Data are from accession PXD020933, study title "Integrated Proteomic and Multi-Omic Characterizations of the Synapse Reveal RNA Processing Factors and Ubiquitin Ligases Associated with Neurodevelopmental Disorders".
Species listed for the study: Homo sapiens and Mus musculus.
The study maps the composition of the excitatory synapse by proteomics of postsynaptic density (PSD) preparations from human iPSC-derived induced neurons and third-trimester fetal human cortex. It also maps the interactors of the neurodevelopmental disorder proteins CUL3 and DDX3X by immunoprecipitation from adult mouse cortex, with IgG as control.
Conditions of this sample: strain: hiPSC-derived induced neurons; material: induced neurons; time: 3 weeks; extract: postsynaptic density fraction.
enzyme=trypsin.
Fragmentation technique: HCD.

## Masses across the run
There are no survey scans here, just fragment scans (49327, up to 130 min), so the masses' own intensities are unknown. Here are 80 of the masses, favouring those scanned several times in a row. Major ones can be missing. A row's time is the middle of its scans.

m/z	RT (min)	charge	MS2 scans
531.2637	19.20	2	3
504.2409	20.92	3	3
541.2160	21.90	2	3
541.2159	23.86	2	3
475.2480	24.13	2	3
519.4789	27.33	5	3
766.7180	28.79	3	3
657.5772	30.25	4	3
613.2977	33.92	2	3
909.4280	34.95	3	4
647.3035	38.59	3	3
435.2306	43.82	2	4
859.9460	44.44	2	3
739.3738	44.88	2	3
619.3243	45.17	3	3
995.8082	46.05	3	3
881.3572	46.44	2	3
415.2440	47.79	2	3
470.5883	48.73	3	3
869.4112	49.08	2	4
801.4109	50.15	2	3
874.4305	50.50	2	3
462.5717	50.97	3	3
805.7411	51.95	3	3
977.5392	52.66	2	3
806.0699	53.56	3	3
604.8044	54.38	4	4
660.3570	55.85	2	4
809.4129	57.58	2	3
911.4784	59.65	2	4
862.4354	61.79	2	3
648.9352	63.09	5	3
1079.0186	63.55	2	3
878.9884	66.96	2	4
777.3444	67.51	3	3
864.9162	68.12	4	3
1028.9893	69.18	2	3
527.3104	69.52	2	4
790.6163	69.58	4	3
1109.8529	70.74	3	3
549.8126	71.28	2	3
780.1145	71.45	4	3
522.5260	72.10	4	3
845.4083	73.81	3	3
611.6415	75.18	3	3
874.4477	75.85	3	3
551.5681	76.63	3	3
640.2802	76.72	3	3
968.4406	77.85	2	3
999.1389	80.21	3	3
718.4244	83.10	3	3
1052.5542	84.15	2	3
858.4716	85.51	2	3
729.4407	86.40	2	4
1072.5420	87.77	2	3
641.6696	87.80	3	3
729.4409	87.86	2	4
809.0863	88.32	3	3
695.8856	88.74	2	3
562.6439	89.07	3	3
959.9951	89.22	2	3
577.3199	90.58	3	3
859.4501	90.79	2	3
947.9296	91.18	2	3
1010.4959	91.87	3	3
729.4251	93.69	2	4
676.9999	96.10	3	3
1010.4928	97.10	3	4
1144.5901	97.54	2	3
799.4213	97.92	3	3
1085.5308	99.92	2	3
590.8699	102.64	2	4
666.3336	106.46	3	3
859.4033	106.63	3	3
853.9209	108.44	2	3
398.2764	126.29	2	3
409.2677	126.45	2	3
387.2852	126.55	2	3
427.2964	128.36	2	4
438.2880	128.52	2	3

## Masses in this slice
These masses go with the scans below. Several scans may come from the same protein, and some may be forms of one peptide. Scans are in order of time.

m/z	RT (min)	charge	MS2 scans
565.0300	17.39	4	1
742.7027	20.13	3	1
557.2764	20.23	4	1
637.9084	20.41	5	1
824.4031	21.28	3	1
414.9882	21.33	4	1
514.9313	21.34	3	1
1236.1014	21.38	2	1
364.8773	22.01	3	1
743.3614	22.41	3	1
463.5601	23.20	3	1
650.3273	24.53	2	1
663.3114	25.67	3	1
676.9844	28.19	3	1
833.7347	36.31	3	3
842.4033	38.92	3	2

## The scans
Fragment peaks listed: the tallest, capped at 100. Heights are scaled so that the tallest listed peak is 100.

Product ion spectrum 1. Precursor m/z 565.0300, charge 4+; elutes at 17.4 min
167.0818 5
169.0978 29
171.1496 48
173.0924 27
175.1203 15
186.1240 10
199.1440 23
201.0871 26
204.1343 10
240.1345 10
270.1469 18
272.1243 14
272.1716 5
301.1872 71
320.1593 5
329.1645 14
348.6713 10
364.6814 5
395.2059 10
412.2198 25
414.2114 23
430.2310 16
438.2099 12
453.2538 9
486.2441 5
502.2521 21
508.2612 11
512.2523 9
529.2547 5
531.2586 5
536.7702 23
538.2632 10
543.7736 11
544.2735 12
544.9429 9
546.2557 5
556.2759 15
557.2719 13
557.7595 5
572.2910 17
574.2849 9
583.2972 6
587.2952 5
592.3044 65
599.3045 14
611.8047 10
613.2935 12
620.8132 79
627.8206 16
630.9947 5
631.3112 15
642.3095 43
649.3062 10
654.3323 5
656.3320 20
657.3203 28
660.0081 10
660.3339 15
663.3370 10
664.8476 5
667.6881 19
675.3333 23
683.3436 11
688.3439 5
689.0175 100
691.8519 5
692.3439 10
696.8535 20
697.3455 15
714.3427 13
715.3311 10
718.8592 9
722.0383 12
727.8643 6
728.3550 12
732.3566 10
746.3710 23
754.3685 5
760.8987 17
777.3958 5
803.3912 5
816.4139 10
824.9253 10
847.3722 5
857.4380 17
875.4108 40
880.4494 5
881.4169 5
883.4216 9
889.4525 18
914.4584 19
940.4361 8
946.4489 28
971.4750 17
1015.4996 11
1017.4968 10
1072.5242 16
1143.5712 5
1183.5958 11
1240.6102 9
ID: KGEGTTTAEAAPATGSK(+57.02)PDEPGK
Probability: 70%
Other contenders: none
Peak annotations:
169.10 b2-NH3
173.09 internal TA
186.12 b2
201.09 internal AE
204.13 y2
240.13 internal AAP
270.15 internal PAT
272.12 internal AEA
301.19 y3
329.16 b7-H2O++
364.68 b8-H2O++
412.22 y4-H2O
430.23 y4
438.21 b9++
486.24 y9++
536.77 y10++
556.28 b6-H2O
572.29 y11++
574.28 b6
611.80 y12-H2O++
620.81 y12++
642.31 y6
656.33 y13++
657.32 b7-H2O
675.33 b7
683.34 y14-NH3++
691.85 y14++
728.36 b8-H2O
746.37 b8
875.41 b9
914.46 y8
946.45 b10
971.48 y9
1017.50 b11
1072.52 y10
1143.57 y11
1240.61 y12

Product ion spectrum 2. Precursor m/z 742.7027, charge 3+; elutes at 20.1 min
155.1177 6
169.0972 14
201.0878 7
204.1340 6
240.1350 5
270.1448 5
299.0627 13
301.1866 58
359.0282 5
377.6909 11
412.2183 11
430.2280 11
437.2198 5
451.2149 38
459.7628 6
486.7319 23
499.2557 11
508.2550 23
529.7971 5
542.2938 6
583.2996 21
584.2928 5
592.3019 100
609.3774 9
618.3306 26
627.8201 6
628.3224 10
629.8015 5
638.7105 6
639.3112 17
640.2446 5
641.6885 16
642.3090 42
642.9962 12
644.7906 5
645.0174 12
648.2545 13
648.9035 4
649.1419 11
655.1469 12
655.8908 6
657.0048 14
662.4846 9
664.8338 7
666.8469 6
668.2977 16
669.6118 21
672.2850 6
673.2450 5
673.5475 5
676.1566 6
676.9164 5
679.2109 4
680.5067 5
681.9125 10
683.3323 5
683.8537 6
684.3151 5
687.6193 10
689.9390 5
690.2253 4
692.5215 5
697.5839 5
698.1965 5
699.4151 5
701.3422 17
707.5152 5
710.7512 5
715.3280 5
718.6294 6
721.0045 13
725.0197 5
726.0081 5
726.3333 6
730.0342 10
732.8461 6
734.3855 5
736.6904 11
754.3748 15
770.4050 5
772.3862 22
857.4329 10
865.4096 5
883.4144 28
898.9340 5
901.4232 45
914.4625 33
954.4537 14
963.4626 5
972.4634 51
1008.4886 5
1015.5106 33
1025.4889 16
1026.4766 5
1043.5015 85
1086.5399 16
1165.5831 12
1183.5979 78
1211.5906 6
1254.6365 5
ID: (+26.02)-KGEGTTTAEAAPATGSKPDEPGK
Probability: 80%
Other contenders: none
Peak annotations:
155.12 b1
169.10 internal AP
201.09 internal AE
204.13 y2
240.14 internal AAP
270.14 internal PAT
301.19 y3
377.69 b8-H2O++
412.22 y4-H2O
430.23 y4
451.21 b9++
486.73 b10++
499.26 b5
508.26 y10++
542.29 internal PATGSK
583.30 y12-H2O++
592.30 y12++
627.82 y13++
642.31 y6
683.33 b7-H2O
684.32 b7-NH3
701.34 b7
736.69 prec-H2O+++
754.37 b8-H2O
770.41 y7
772.39 b8
857.43 y8
883.41 b9-H2O
898.93 b19++
901.42 b9
914.46 y9
954.45 b10-H2O
963.46 b20++
972.46 b10
1015.51 y10
1025.49 b11-H2O
1026.48 b11-NH3
1043.50 b11
1086.54 y11
1165.58 y12-H2O
1183.60 y12
1211.59 b13
1254.64 y13

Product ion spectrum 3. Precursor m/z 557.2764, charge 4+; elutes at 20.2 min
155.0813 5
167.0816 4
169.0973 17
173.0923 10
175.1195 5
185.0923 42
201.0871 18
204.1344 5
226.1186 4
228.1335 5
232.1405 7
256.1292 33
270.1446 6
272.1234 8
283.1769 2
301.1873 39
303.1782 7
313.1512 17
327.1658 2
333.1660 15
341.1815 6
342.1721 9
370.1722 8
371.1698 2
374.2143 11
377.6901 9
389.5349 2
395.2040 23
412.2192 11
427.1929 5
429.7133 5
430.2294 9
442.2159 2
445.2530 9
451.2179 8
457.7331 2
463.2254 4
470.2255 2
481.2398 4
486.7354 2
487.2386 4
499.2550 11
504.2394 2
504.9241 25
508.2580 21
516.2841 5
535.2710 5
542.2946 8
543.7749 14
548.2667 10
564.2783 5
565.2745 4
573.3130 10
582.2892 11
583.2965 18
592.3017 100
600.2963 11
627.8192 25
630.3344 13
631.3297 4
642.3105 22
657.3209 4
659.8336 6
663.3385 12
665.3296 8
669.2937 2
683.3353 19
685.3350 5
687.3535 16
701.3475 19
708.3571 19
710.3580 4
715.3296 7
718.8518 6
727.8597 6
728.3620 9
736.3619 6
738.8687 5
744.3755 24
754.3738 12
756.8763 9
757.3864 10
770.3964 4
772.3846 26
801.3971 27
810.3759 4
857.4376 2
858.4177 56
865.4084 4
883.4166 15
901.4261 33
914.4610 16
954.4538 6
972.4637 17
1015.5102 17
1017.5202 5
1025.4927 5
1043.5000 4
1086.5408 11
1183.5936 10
ID: (+26.02)-KGEGTTTAEAAPATGSKPDEPGK
Probability: 50%
Other contenders: none
Peak annotations:
155.08 internal PG
169.10 internal AP
173.09 internal TA
201.09 internal AE
204.13 y2
270.14 internal PAT
272.12 internal AEA
283.18 y3-H2O
301.19 y3
327.17 internal PATG
341.18 b3
342.17 b7-H2O++
377.69 b8-H2O++
395.20 y12+++
412.22 y4-H2O
430.23 y4
442.22 b9-H2O++
451.22 b9++
457.73 y9++
470.23 internal KPDE
481.24 b5-H2O
486.74 b10++
499.26 b5
508.26 y10++
542.29 internal PATGSK
543.77 y11++
582.29 b6-H2O
583.30 y12-H2O++
592.30 y12++
600.30 b6
627.82 y13++
642.31 y6
663.34 y14++
683.34 b7-H2O
685.34 b15++
701.35 b7
718.85 y15-H2O++
727.86 y15++
728.36 y15++ 13C
754.37 b8-H2O
772.38 b8
857.44 y8
883.42 b9-H2O
901.43 b9
914.46 y9
954.45 b10-H2O
972.46 b10
1015.51 y10
1025.49 b11-H2O
1043.50 b11
1086.54 y11
1183.59 y12

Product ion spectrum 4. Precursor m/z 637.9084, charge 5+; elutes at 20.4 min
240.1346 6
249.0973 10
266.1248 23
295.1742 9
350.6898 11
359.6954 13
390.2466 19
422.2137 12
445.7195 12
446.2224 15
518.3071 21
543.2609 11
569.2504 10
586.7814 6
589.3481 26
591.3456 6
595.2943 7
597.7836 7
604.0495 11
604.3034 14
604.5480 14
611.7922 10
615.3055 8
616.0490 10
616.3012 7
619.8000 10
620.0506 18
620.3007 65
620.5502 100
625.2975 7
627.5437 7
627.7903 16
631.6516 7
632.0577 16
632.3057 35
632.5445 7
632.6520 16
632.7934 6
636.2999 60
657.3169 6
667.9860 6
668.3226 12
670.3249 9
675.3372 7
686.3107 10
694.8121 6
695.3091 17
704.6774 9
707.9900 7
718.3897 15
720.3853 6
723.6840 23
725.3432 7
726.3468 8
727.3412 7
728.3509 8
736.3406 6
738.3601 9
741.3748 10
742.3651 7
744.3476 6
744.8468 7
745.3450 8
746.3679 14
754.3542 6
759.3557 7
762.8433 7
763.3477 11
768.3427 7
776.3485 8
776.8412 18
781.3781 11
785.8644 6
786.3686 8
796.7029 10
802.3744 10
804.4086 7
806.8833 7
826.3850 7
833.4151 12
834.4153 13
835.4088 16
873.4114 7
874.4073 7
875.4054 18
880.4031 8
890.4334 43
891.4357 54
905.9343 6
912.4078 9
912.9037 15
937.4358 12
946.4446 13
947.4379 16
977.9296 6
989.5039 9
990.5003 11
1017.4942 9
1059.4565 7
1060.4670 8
ID: KGEGTTTAEAAPATGSK(+57.02)PDEPGKAGETPSEEK
Probability: 35%
Other contenders: none
Peak annotations:
615.31 y12++
657.32 b7-H2O
675.34 b7
723.68 y21+++
728.35 b8-H2O
746.37 b8
785.86 y15++
786.37 y15++ 13C
875.41 b9
905.93 b19-NH3++
946.44 b10
947.44 y9
1017.49 b11

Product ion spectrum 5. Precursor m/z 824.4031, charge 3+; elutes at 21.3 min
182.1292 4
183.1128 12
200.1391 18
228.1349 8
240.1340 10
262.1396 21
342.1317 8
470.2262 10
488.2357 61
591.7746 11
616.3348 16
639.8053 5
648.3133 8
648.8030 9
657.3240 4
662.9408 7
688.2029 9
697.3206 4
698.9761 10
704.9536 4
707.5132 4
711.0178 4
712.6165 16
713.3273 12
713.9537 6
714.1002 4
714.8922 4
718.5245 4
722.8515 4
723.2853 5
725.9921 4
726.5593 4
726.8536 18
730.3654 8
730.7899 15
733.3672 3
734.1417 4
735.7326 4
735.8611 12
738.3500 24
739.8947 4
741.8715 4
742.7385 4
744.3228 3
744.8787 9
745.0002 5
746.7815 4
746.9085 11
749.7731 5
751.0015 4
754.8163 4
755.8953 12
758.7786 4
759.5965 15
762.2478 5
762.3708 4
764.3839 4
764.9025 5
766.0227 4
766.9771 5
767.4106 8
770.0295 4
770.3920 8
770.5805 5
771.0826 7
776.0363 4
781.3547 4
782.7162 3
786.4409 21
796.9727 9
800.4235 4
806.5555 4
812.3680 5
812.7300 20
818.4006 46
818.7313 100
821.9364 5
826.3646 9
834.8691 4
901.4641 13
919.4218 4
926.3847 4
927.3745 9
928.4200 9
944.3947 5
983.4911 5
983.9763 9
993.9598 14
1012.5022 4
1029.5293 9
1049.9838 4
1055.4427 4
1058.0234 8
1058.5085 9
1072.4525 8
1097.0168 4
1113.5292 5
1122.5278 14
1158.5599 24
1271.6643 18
ID: QVEKNDDDQKIEQDGIKPEDK
Probability: 99%
Other contenders: none
Peak annotations:
200.14 a2
228.13 b2
262.14 y2
342.13 internal PED
470.23 y4-H2O
488.24 y4
591.77 b10-H2O++
616.33 y5
648.31 b11-H2O++
648.80 b11-NH3++
657.32 b11++
697.32 b6-NH3
713.33 b12-NH3++
755.90 y13-NH3++
786.44 y7
818.40 prec-H2O+++
818.73 prec-NH3+++
834.87 b14-NH3++
901.46 y8
919.42 b16-H2O++
926.38 b8-H2O
927.37 b8-NH3
928.42 b16++
944.39 b8
983.49 b17-H2O++
983.98 b17-NH3++
993.96 y17++
1012.50 y9-NH3
1029.53 y9
1055.44 b9-NH3
1058.02 y18++
1072.45 b9
1097.02 b19-NH3++
1113.53 y19-H2O++
1122.53 y19++
1158.56 y10
1271.66 y11

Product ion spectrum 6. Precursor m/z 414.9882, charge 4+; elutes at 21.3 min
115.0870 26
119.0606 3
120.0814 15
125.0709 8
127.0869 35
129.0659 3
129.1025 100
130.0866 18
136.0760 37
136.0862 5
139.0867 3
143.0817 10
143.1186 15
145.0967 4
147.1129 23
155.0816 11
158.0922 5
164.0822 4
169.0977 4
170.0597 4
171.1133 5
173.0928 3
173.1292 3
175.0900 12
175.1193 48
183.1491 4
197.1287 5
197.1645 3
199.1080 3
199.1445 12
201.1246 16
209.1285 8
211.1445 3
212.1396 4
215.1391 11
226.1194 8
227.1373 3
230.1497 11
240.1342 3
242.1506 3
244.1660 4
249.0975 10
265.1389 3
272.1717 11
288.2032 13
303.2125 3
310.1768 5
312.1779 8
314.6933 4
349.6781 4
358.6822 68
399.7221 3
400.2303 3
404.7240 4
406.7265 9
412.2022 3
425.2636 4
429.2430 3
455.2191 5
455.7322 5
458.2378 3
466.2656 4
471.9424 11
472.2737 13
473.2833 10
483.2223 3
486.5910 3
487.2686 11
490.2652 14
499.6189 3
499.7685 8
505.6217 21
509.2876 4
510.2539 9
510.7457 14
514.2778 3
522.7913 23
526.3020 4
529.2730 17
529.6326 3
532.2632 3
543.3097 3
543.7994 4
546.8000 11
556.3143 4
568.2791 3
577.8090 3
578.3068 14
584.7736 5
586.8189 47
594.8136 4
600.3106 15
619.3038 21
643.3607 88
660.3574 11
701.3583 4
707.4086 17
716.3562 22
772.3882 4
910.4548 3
ID: AATKIQASFRGHITR
Probability: 98%
Other contenders: none
Peak annotations:
115.09 a2
120.08 immonium F
125.07 b2-H2O
143.08 b2
158.09 y1-NH3
175.12 y1
226.12 b3-H2O
429.24 y11+++
471.94 y12+++
472.27 y12+++ 13C
487.27 y8++
505.62 y13+++
509.29 y4-NH3
514.28 y9-NH3++
522.79 y9++
577.81 y10-H2O++
578.31 y10-NH3++
586.82 y10++
643.36 y11++
707.41 y12++

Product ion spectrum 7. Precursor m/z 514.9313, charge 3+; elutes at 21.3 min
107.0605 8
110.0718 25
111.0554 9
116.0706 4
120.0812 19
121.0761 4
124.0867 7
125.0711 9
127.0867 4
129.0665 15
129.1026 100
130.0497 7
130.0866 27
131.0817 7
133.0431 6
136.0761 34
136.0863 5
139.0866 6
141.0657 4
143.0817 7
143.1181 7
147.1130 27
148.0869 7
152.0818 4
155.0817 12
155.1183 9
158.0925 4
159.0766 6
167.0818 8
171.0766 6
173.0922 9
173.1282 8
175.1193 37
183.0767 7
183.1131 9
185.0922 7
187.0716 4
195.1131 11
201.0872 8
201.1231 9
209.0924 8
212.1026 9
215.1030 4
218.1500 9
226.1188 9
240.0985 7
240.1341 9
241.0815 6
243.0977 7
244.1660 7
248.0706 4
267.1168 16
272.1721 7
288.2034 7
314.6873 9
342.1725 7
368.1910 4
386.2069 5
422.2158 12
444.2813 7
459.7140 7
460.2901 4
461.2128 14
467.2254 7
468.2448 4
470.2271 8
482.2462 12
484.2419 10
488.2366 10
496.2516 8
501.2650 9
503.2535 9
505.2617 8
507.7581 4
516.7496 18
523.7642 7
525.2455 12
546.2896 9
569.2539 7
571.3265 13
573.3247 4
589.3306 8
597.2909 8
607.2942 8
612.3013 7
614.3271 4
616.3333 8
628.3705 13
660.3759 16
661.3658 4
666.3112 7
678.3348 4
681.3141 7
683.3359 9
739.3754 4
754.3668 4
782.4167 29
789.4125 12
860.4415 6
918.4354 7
ID: (+26.02)-KDDVQAAEAEANKK
Probability: 60%
Other contenders: none
Peak annotations:
129.10 y1-H2O
130.09 y1-NH3
147.11 y1
155.12 b1
342.17 b6++
386.21 y7-H2O++
422.22 y8-NH3++
460.29 y4
484.24 b4
569.25 b11-NH3++
571.33 y5-H2O
589.33 y5
612.30 b5
660.38 y6
666.31 b6-NH3
683.34 b6
754.37 b7
789.41 y7
860.44 y8

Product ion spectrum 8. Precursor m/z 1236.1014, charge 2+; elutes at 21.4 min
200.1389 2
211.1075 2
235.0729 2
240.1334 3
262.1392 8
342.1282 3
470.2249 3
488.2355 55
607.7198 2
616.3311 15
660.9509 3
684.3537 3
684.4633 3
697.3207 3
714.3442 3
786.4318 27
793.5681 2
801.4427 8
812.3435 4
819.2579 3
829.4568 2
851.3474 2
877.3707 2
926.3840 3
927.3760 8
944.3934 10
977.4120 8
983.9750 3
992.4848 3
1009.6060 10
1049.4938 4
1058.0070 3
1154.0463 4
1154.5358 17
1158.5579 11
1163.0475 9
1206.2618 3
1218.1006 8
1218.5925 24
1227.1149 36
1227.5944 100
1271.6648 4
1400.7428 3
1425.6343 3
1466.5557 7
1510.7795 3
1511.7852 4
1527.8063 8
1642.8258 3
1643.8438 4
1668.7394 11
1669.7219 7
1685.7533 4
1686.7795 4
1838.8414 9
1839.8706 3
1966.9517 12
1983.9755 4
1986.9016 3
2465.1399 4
The same neutral mass as scan 5, in a different charge state and at about the same time. Recurring here: scan 5's b8, y2, y4, y5, y7, y10, y11 and y18++.
ID: QVEKNDDDQKIEQDGIKPEDK
Probability: 99%
Other contenders: none
Peak annotations:
200.14 a2
211.11 b2-NH3
262.14 y2
342.13 internal PED
470.22 y4-H2O
488.24 y4
616.33 y5
697.32 b6-NH3
714.34 b6
786.43 y7
812.34 b7-NH3
926.38 b8-H2O
927.38 b8-NH3
944.39 b8
983.98 b17-NH3++
992.48 b17++
1049.49 y18-NH3++
1058.01 y18++
1154.05 b20-H2O++
1154.54 b20-NH3++
1158.56 y10
1163.05 b20++
1227.11 prec-H2O++
1227.59 prec-NH3++
1271.66 y11
1425.63 b12-NH3
1510.78 y13-NH3
1511.79 y13-NH3 13C
1527.81 y13
1642.83 y14
1668.74 b14-NH3
1685.75 b14
1838.84 b16-NH3
1966.95 b17-NH3
1983.98 b17
1986.90 y17

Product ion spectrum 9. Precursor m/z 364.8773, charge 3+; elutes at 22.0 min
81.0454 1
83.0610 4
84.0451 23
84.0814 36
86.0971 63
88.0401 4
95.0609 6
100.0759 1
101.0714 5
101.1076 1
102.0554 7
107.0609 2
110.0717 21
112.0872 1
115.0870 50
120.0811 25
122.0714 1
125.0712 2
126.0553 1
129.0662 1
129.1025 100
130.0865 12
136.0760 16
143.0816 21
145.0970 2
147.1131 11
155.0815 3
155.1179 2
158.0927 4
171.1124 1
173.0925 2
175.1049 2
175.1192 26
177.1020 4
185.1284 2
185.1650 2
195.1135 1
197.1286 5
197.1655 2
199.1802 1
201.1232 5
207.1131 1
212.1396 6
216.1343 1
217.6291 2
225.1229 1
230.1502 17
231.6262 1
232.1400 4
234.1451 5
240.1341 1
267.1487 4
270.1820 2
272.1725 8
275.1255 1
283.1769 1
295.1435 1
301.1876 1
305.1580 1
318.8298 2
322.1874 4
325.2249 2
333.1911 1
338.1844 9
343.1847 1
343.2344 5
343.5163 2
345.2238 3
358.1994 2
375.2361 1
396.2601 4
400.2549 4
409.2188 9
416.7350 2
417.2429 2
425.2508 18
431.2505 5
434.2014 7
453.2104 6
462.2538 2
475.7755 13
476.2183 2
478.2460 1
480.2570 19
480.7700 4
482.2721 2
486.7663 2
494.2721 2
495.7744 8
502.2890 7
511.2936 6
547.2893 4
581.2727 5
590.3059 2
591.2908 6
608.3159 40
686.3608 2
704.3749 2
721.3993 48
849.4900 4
Relative to scan 6, the neutral mass is about 564.31 Da lighter. Recurring here: scan 6's b2 and y1. Shifted by that mass, divided by the ion's charge: that scan's y12++ to 425.25 (y7++ here).
ID: AATKIQASFR
Probability: 99%
Other contenders: none
Peak annotations:
84.05 immonium Q-NH3
84.08 immonium K-NH3
86.10 immonium L/I
101.07 immonium Q
101.11 immonium K
112.09 immonium R-NH3
115.09 a2
120.08 immonium F
125.07 b2-H2O
143.08 b2
145.10 internal AT-CO
155.08 internal AT-H2O
158.09 y1-NH3
173.09 internal AT
175.12 y1
212.14 internal TK-H2O
216.13 a3
230.15 internal TK
231.63 y4-H2O++
283.18 internal ATK-H2O
301.19 internal ATK
305.16 y2-NH3
322.19 y2
325.22 internal TKI-H2O
343.23 internal TKI
409.22 y3
416.74 y7-NH3++
425.25 y7++
434.20 internal QASF
475.78 y8++
480.26 y4
502.29 y9-H2O++
511.29 y9++
590.31 y5-H2O
591.29 y5-NH3
608.32 y5
704.37 y6-NH3
721.40 y6
849.49 y7

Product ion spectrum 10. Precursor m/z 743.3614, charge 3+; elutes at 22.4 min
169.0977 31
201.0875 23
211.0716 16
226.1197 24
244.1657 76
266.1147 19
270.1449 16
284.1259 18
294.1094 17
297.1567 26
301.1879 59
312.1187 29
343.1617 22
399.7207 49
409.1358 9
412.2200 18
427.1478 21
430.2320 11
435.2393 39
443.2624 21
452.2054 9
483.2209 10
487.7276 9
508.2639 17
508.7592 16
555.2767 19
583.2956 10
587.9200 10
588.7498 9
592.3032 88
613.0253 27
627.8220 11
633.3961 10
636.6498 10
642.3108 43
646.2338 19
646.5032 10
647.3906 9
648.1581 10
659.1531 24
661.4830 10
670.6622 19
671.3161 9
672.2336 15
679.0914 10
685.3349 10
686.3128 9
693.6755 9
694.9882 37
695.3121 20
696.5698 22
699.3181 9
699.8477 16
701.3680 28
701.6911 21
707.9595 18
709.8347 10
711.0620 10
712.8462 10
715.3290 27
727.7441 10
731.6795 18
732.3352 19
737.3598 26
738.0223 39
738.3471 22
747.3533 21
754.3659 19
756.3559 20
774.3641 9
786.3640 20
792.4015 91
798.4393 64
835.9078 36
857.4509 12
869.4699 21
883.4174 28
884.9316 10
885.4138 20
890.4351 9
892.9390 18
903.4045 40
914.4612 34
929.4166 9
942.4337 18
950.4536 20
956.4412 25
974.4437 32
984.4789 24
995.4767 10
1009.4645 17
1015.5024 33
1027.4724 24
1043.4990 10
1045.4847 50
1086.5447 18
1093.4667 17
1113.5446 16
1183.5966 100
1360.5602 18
ID: KGEGT(+27.99)TTAEAAPATGSKPDEPGK
Probability: 30%
Other contenders: (+27.99)-KGEGTTTAEAAPATGSKPDEPGK, probability 20%
Peak annotations under the best match:
169.10 b2-NH3
266.11 internal EPG-H2O
270.14 internal PAT
284.13 internal EPG
297.16 b3-H2O
301.19 y3
343.16 b7-H2O++
412.22 y4-H2O
430.23 y4
452.21 b9++
483.22 b5-H2O
487.73 b10++
508.26 y10++
583.30 y12-H2O++
592.30 y12++
627.82 y13++
642.31 y6
737.36 prec-H2O+++
754.37 y16-H2O++
756.36 b8-H2O
774.36 b8
903.40 b9
914.46 y9
956.44 b10-H2O
974.44 b10
1015.50 y10
1027.47 b11-H2O
1045.48 b11
1086.54 y11
1183.60 y12

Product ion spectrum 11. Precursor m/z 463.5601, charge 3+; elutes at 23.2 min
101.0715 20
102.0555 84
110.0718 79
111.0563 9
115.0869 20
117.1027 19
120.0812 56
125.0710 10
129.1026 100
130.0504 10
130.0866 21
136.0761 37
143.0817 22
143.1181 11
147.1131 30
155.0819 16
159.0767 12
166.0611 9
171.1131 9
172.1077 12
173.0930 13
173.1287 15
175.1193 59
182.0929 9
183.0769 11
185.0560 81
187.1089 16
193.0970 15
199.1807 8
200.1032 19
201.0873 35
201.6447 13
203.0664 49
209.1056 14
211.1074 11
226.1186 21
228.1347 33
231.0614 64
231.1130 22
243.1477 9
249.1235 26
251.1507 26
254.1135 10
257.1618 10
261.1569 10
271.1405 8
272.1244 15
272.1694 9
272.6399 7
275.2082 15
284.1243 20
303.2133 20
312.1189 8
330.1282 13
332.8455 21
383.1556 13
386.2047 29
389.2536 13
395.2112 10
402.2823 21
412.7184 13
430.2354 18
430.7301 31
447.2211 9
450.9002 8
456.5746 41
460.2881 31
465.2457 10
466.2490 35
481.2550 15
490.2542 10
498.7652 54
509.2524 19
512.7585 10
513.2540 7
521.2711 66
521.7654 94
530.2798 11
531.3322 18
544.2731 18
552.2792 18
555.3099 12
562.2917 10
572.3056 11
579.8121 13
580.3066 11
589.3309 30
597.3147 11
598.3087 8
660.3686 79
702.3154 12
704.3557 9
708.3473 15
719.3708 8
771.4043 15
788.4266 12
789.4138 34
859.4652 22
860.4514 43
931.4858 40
ID: DDVQAAEAEANKK
Probability: 99%
Other contenders: none
Peak annotations:
101.07 immonium Q
102.06 immonium E
129.10 y1-H2O
130.09 y1-NH3
147.11 y1
203.07 a2
231.06 b2
254.11 internal AAE-H2O
271.14 internal QAA
272.12 internal AAE
275.21 y2
312.12 b3-H2O
330.13 b3
386.20 y7-H2O++
389.25 y3
395.21 y7++
430.73 y8++
460.29 y4
466.25 y9++
521.27 y10-H2O++
521.77 y10-NH3++
530.28 y10++
572.31 y5-NH3
579.81 y11++
589.33 y5
660.37 y6
771.40 y7-H2O
789.41 y7
860.45 y8
931.49 y9

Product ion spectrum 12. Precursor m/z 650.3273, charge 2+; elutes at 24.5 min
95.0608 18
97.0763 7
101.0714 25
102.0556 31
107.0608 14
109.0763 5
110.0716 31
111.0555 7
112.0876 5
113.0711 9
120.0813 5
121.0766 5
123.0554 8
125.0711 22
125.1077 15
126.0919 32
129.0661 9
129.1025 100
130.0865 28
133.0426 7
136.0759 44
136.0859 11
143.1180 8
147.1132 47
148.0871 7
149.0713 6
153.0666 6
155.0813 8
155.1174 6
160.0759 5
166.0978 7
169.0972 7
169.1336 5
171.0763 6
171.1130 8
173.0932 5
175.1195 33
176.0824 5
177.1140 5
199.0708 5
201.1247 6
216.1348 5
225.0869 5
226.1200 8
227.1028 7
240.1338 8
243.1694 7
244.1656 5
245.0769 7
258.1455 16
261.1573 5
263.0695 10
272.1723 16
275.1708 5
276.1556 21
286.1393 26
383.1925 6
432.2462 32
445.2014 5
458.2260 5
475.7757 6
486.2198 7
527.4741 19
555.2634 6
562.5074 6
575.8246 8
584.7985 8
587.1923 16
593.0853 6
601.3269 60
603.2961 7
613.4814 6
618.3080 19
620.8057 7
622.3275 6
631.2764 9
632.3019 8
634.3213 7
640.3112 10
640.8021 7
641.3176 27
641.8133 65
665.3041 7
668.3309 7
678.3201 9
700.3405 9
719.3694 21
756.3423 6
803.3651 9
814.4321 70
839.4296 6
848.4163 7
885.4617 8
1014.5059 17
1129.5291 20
ID: (+42.01)-KDEAPVADGVEK
Probability: 90%
Other contenders: none
Peak annotations:
102.06 immonium E
129.10 y1-H2O
130.09 y1-NH3
143.12 a1
147.11 y1
171.11 b1
258.15 a2
276.16 y2
286.14 b2
383.19 internal PVAD
432.25 y4
458.23 a4
486.22 b4
618.31 y6
641.32 prec-H2O++
641.81 prec-NH3++
814.43 y8
885.46 y9
1014.51 y10
1129.53 y11

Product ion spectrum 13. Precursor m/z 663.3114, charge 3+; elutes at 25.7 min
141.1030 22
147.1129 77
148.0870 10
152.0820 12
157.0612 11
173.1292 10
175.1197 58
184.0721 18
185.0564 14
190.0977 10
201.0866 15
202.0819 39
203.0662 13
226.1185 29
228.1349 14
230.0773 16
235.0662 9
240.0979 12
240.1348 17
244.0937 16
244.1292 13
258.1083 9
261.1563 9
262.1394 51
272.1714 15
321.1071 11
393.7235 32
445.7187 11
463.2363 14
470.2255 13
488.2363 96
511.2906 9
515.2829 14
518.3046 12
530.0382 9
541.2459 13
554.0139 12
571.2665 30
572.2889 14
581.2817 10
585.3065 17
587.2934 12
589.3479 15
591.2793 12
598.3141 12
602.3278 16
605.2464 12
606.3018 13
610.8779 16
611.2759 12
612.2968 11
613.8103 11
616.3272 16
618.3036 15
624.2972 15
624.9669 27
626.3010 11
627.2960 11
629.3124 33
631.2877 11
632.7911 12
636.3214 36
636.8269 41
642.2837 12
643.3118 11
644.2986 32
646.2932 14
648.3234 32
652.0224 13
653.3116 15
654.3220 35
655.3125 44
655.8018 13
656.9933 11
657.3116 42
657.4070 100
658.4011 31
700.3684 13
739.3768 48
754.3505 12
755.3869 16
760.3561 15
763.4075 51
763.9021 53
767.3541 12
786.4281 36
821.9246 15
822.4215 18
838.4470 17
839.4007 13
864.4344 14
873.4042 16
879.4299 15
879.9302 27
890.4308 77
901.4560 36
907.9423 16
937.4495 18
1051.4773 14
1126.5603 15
ID: NDDDQKIEQDGIKPEDK at M+1
Probability: 55%
Other contenders: NDDDQ(+0.98)KIEQDGIKPEDK, probability 20%; N(+0.98)DDDQKIEQDGIKPEDK, probability 5%; NDDDQKIEQ(+0.98)DGIKPEDK, probability 5%
Peak annotations under the best match:
147.11 y1
202.08 a2
230.08 b2
244.13 y2-H2O
262.14 y2
393.72 y7++
470.23 y4-H2O
488.24 y4
571.27 y10-NH3++
598.31 y5-H2O
616.33 y5
624.97 y16+++
636.32 y11++
636.83 y11++ 13C
657.31 prec-NH3+++
700.37 y12++
755.39 y13-H2O++
786.43 y7
821.92 y14++
822.42 y14++ 13C
879.43 y15++
879.93 y15++ 13C
901.46 y8

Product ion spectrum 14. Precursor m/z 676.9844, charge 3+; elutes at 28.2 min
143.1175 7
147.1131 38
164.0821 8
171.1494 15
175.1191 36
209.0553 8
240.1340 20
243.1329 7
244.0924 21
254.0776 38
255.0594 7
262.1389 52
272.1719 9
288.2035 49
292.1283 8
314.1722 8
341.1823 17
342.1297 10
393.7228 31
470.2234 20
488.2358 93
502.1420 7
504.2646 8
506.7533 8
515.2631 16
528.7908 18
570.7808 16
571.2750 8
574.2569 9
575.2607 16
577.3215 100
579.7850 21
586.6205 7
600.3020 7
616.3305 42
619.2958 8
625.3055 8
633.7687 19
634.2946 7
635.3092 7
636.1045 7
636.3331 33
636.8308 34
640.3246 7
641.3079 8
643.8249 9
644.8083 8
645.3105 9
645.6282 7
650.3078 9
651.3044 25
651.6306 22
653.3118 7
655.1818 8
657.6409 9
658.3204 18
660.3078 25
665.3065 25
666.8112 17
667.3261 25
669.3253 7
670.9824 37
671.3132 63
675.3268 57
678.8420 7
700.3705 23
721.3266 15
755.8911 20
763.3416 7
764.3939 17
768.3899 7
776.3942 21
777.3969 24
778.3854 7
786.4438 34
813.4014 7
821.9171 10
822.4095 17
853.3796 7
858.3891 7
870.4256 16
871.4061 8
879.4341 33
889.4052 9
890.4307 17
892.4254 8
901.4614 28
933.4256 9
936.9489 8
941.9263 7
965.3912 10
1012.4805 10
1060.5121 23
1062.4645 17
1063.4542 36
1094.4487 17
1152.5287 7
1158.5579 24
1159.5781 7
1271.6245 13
Against scan 5, this peptide measures about 442.26 Da lighter. Recurring here: that scan's y2, y4, y5, y7, y8 and y10. Shifted by that mass: that scan's b8 to 502.14 (b4 here).
ID: (+42.01)-NDDDQKIEQDGIKPEDK
Probability: 85%
Other contenders: none
Peak annotations:
147.11 y1
243.13 internal IE
244.09 a2
254.08 b2-H2O
255.06 b2-NH3
262.14 y2
342.13 internal PED
393.72 y7++
470.22 y4-H2O
488.24 y4
502.14 b4
506.75 y9-NH3++
515.26 y9++
570.78 y10-H2O++
571.28 y10-NH3++
579.79 y10++
586.62 y15+++
616.33 y5
636.33 y11++
636.83 y11++ 13C
670.98 prec-H2O+++
671.31 prec-NH3+++
700.37 y12++
755.89 y13-NH3++
764.39 y13++
786.44 y7
813.40 y14-NH3++
821.92 y14++
853.38 b7-H2O
870.43 y15-H2O++
879.43 y15++
901.46 y8
936.95 y16++
941.93 b16++
1012.48 y9-NH3
1158.56 y10

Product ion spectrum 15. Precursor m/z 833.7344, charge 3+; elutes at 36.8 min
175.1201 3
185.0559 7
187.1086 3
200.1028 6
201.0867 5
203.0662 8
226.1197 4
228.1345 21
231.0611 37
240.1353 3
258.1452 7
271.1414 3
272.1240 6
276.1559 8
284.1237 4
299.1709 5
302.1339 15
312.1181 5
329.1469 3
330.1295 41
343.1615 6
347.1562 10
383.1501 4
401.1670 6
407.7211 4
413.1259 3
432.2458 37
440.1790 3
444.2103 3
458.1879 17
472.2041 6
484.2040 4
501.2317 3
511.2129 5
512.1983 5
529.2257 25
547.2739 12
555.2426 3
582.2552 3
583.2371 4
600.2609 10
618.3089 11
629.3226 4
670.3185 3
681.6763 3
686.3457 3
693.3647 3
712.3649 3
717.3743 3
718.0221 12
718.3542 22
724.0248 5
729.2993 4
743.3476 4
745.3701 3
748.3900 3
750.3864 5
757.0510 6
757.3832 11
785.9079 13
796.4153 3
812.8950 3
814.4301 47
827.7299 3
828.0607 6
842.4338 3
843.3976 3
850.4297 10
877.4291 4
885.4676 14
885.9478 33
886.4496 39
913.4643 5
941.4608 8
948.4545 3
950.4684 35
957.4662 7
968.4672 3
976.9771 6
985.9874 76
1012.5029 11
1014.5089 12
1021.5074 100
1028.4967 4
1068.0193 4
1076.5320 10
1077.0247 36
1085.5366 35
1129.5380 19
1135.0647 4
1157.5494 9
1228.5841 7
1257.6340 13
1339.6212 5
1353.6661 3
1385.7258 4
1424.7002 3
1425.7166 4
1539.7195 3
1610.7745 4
Relative to scan 11, this peptide measures about 1110.52 Da heavier. Recurring here: that scan's b2 and b3. Shifted by that mass, divided by the ion's charge: that scan's y1 to 1257.63 (y12 here), y2 to 1385.73 (y13 here), y7++ to 950.47 (y18++ here), y8++ to 985.99 (y19++ here), y9++ to 1021.51 (y20++ here).
ID: DDVQAAEAEANKKDEAPVADGVEK
Probability: 99%
Other contenders: none
Peak annotations:
200.10 internal QA
201.09 internal AE
203.07 a2
228.13 internal VQ
231.06 b2
258.15 y2-H2O
271.14 internal QAA
272.12 internal AAE
276.16 y2
299.17 internal VQA
302.13 a3
312.12 b3-H2O
330.13 b3
343.16 internal DVQ
401.17 internal AEAE
407.72 y8++
432.25 y4
440.18 b4-H2O
444.21 internal KDEA
458.19 b4
501.23 a5
511.21 b5-H2O
512.20 b5-NH3
529.23 b5
547.27 y5
582.26 b6-H2O
583.24 b6-NH3
600.26 b6
618.31 y6
629.32 y12++
693.36 y13++
717.37 y7
724.02 y21+++
729.30 b7
743.35 b14++
750.39 y14++
757.05 y22+++
757.38 y22+++ 13C
785.91 y15++
796.42 y8-H2O
814.43 y8
827.73 prec-H2O+++
828.06 prec-NH3+++
850.43 y16++
877.43 y17-NH3++
885.47 y9
885.95 y17++
886.45 y17++ 13C
950.47 y18++
985.99 y19++
1012.50 y20-H2O++
1014.51 y10
1021.51 y20++
1076.53 y21-H2O++
1077.02 y21-NH3++
1085.54 y21++
1129.54 y11
1135.06 y22++
1257.63 y12
1385.73 y13

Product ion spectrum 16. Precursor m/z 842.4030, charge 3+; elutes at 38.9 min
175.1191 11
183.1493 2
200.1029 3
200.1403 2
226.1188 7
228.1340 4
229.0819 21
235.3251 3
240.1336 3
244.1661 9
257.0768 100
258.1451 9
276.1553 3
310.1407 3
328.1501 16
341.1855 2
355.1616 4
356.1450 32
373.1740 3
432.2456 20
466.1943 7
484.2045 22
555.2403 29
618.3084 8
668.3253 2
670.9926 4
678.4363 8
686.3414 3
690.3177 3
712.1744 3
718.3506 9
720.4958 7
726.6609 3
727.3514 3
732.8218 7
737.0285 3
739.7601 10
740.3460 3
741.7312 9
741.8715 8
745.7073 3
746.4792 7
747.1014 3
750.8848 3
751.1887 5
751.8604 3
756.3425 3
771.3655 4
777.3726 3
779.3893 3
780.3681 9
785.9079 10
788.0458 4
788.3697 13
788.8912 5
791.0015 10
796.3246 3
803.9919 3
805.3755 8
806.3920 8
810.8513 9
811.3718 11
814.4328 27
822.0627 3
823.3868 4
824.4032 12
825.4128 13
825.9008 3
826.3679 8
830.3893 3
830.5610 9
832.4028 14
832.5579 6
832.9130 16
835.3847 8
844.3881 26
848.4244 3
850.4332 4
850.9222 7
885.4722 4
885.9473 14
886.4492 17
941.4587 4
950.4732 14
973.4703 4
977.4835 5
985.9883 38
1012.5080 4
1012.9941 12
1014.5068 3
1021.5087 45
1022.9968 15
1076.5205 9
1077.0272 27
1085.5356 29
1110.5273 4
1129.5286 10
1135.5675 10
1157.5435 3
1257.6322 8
Compared with scan 15, this peptide measures about 26.01 Da heavier. Recurring here: that scan's y12, y15++, y16++, y17++, y18++, y19++, y20++ and y21++. Moved by the same mass: scan 15's b3 to 356.15, b4 to 484.20, b5 to 555.24.
ID: (+26.02)-DDVQAAEAEANKKDEAPVADGVEK
Probability: 85%
Other contenders: none
Peak annotations:
200.10 internal QA
200.14 internal VQ-CO
228.13 internal VQ
229.08 a2
257.08 b2
258.15 y2-H2O
276.16 y2
328.15 a3
355.16 internal KDE-H2O
356.15 b3
373.17 internal KDE
432.25 y4
466.19 b4-H2O
484.20 b4
555.24 b5
618.31 y6
690.32 b13-NH3++
741.87 y14-NH3++
785.91 y15++
814.43 y8
826.37 b8
850.43 y16++
885.47 y9
885.95 y17++
886.45 y17++ 13C
941.46 y18-H2O++
950.47 y18++
977.48 y19-NH3++
985.99 y19++
1012.51 y20-H2O++
1012.99 y20-NH3++
1014.51 y10
1021.51 y20++
1076.52 y21-H2O++
1077.03 y21-NH3++
1085.54 y21++
1129.53 y11
1257.63 y12

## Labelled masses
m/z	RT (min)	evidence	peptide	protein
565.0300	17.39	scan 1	KGEGTTTAEAAPATGSK(+57.02)PDEPGK (uncertain)	GAP43, if the peptide is right
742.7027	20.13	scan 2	(+26.02)-KGEGTTTAEAAPATGSKPDEPGK (uncertain)	GAP43, if the peptide is right
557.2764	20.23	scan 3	(+26.02)-KGEGTTTAEAAPATGSKPDEPGK (uncertain)	GAP43, if the peptide is right
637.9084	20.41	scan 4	KGEGTTTAEAAPATGSK(+57.02)PDEPGKAGETPSEEK (only a guess)	GAP43, if the peptide is right
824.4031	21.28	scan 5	QVEKNDDDQKIEQDGIKPEDK	GAP43
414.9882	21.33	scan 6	AATKIQASFRGHITR	GAP43
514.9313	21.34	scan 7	(+26.02)-KDDVQAAEAEANKK (uncertain)	GAP43, if the peptide is right
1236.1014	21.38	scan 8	QVEKNDDDQKIEQDGIKPEDK	GAP43
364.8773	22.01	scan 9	AATKIQASFR	GAP43
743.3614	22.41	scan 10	KGEGT(+27.99)TTAEAAPATGSKPDEPGK (only a guess)	GAP43, if the peptide is right
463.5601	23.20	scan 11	DDVQAAEAEANKK	GAP43
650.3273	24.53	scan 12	(+42.01)-KDEAPVADGVEK	GAP43
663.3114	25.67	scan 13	NDDDQKIEQDGIKPEDK at M+1 (modification uncertain)	GAP43
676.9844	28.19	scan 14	(+42.01)-NDDDQKIEQDGIKPEDK	GAP43
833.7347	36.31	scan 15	DDVQAAEAEANKKDEAPVADGVEK	GAP43
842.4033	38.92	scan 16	(+26.02)-DDVQAAEAEANKKDEAPVADGVEK	GAP43

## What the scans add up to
- Scans 5, 6, 8, 9, 11, 12, 13, 14, 15 and 16: 7 peptides of Neuromodulin (GAP43, P17677). These scans cover residues 10-30, 34-48 and 57-80 of its 238 residues. Scans 1, 2, 3, 4, 7 and 10 may belong here too.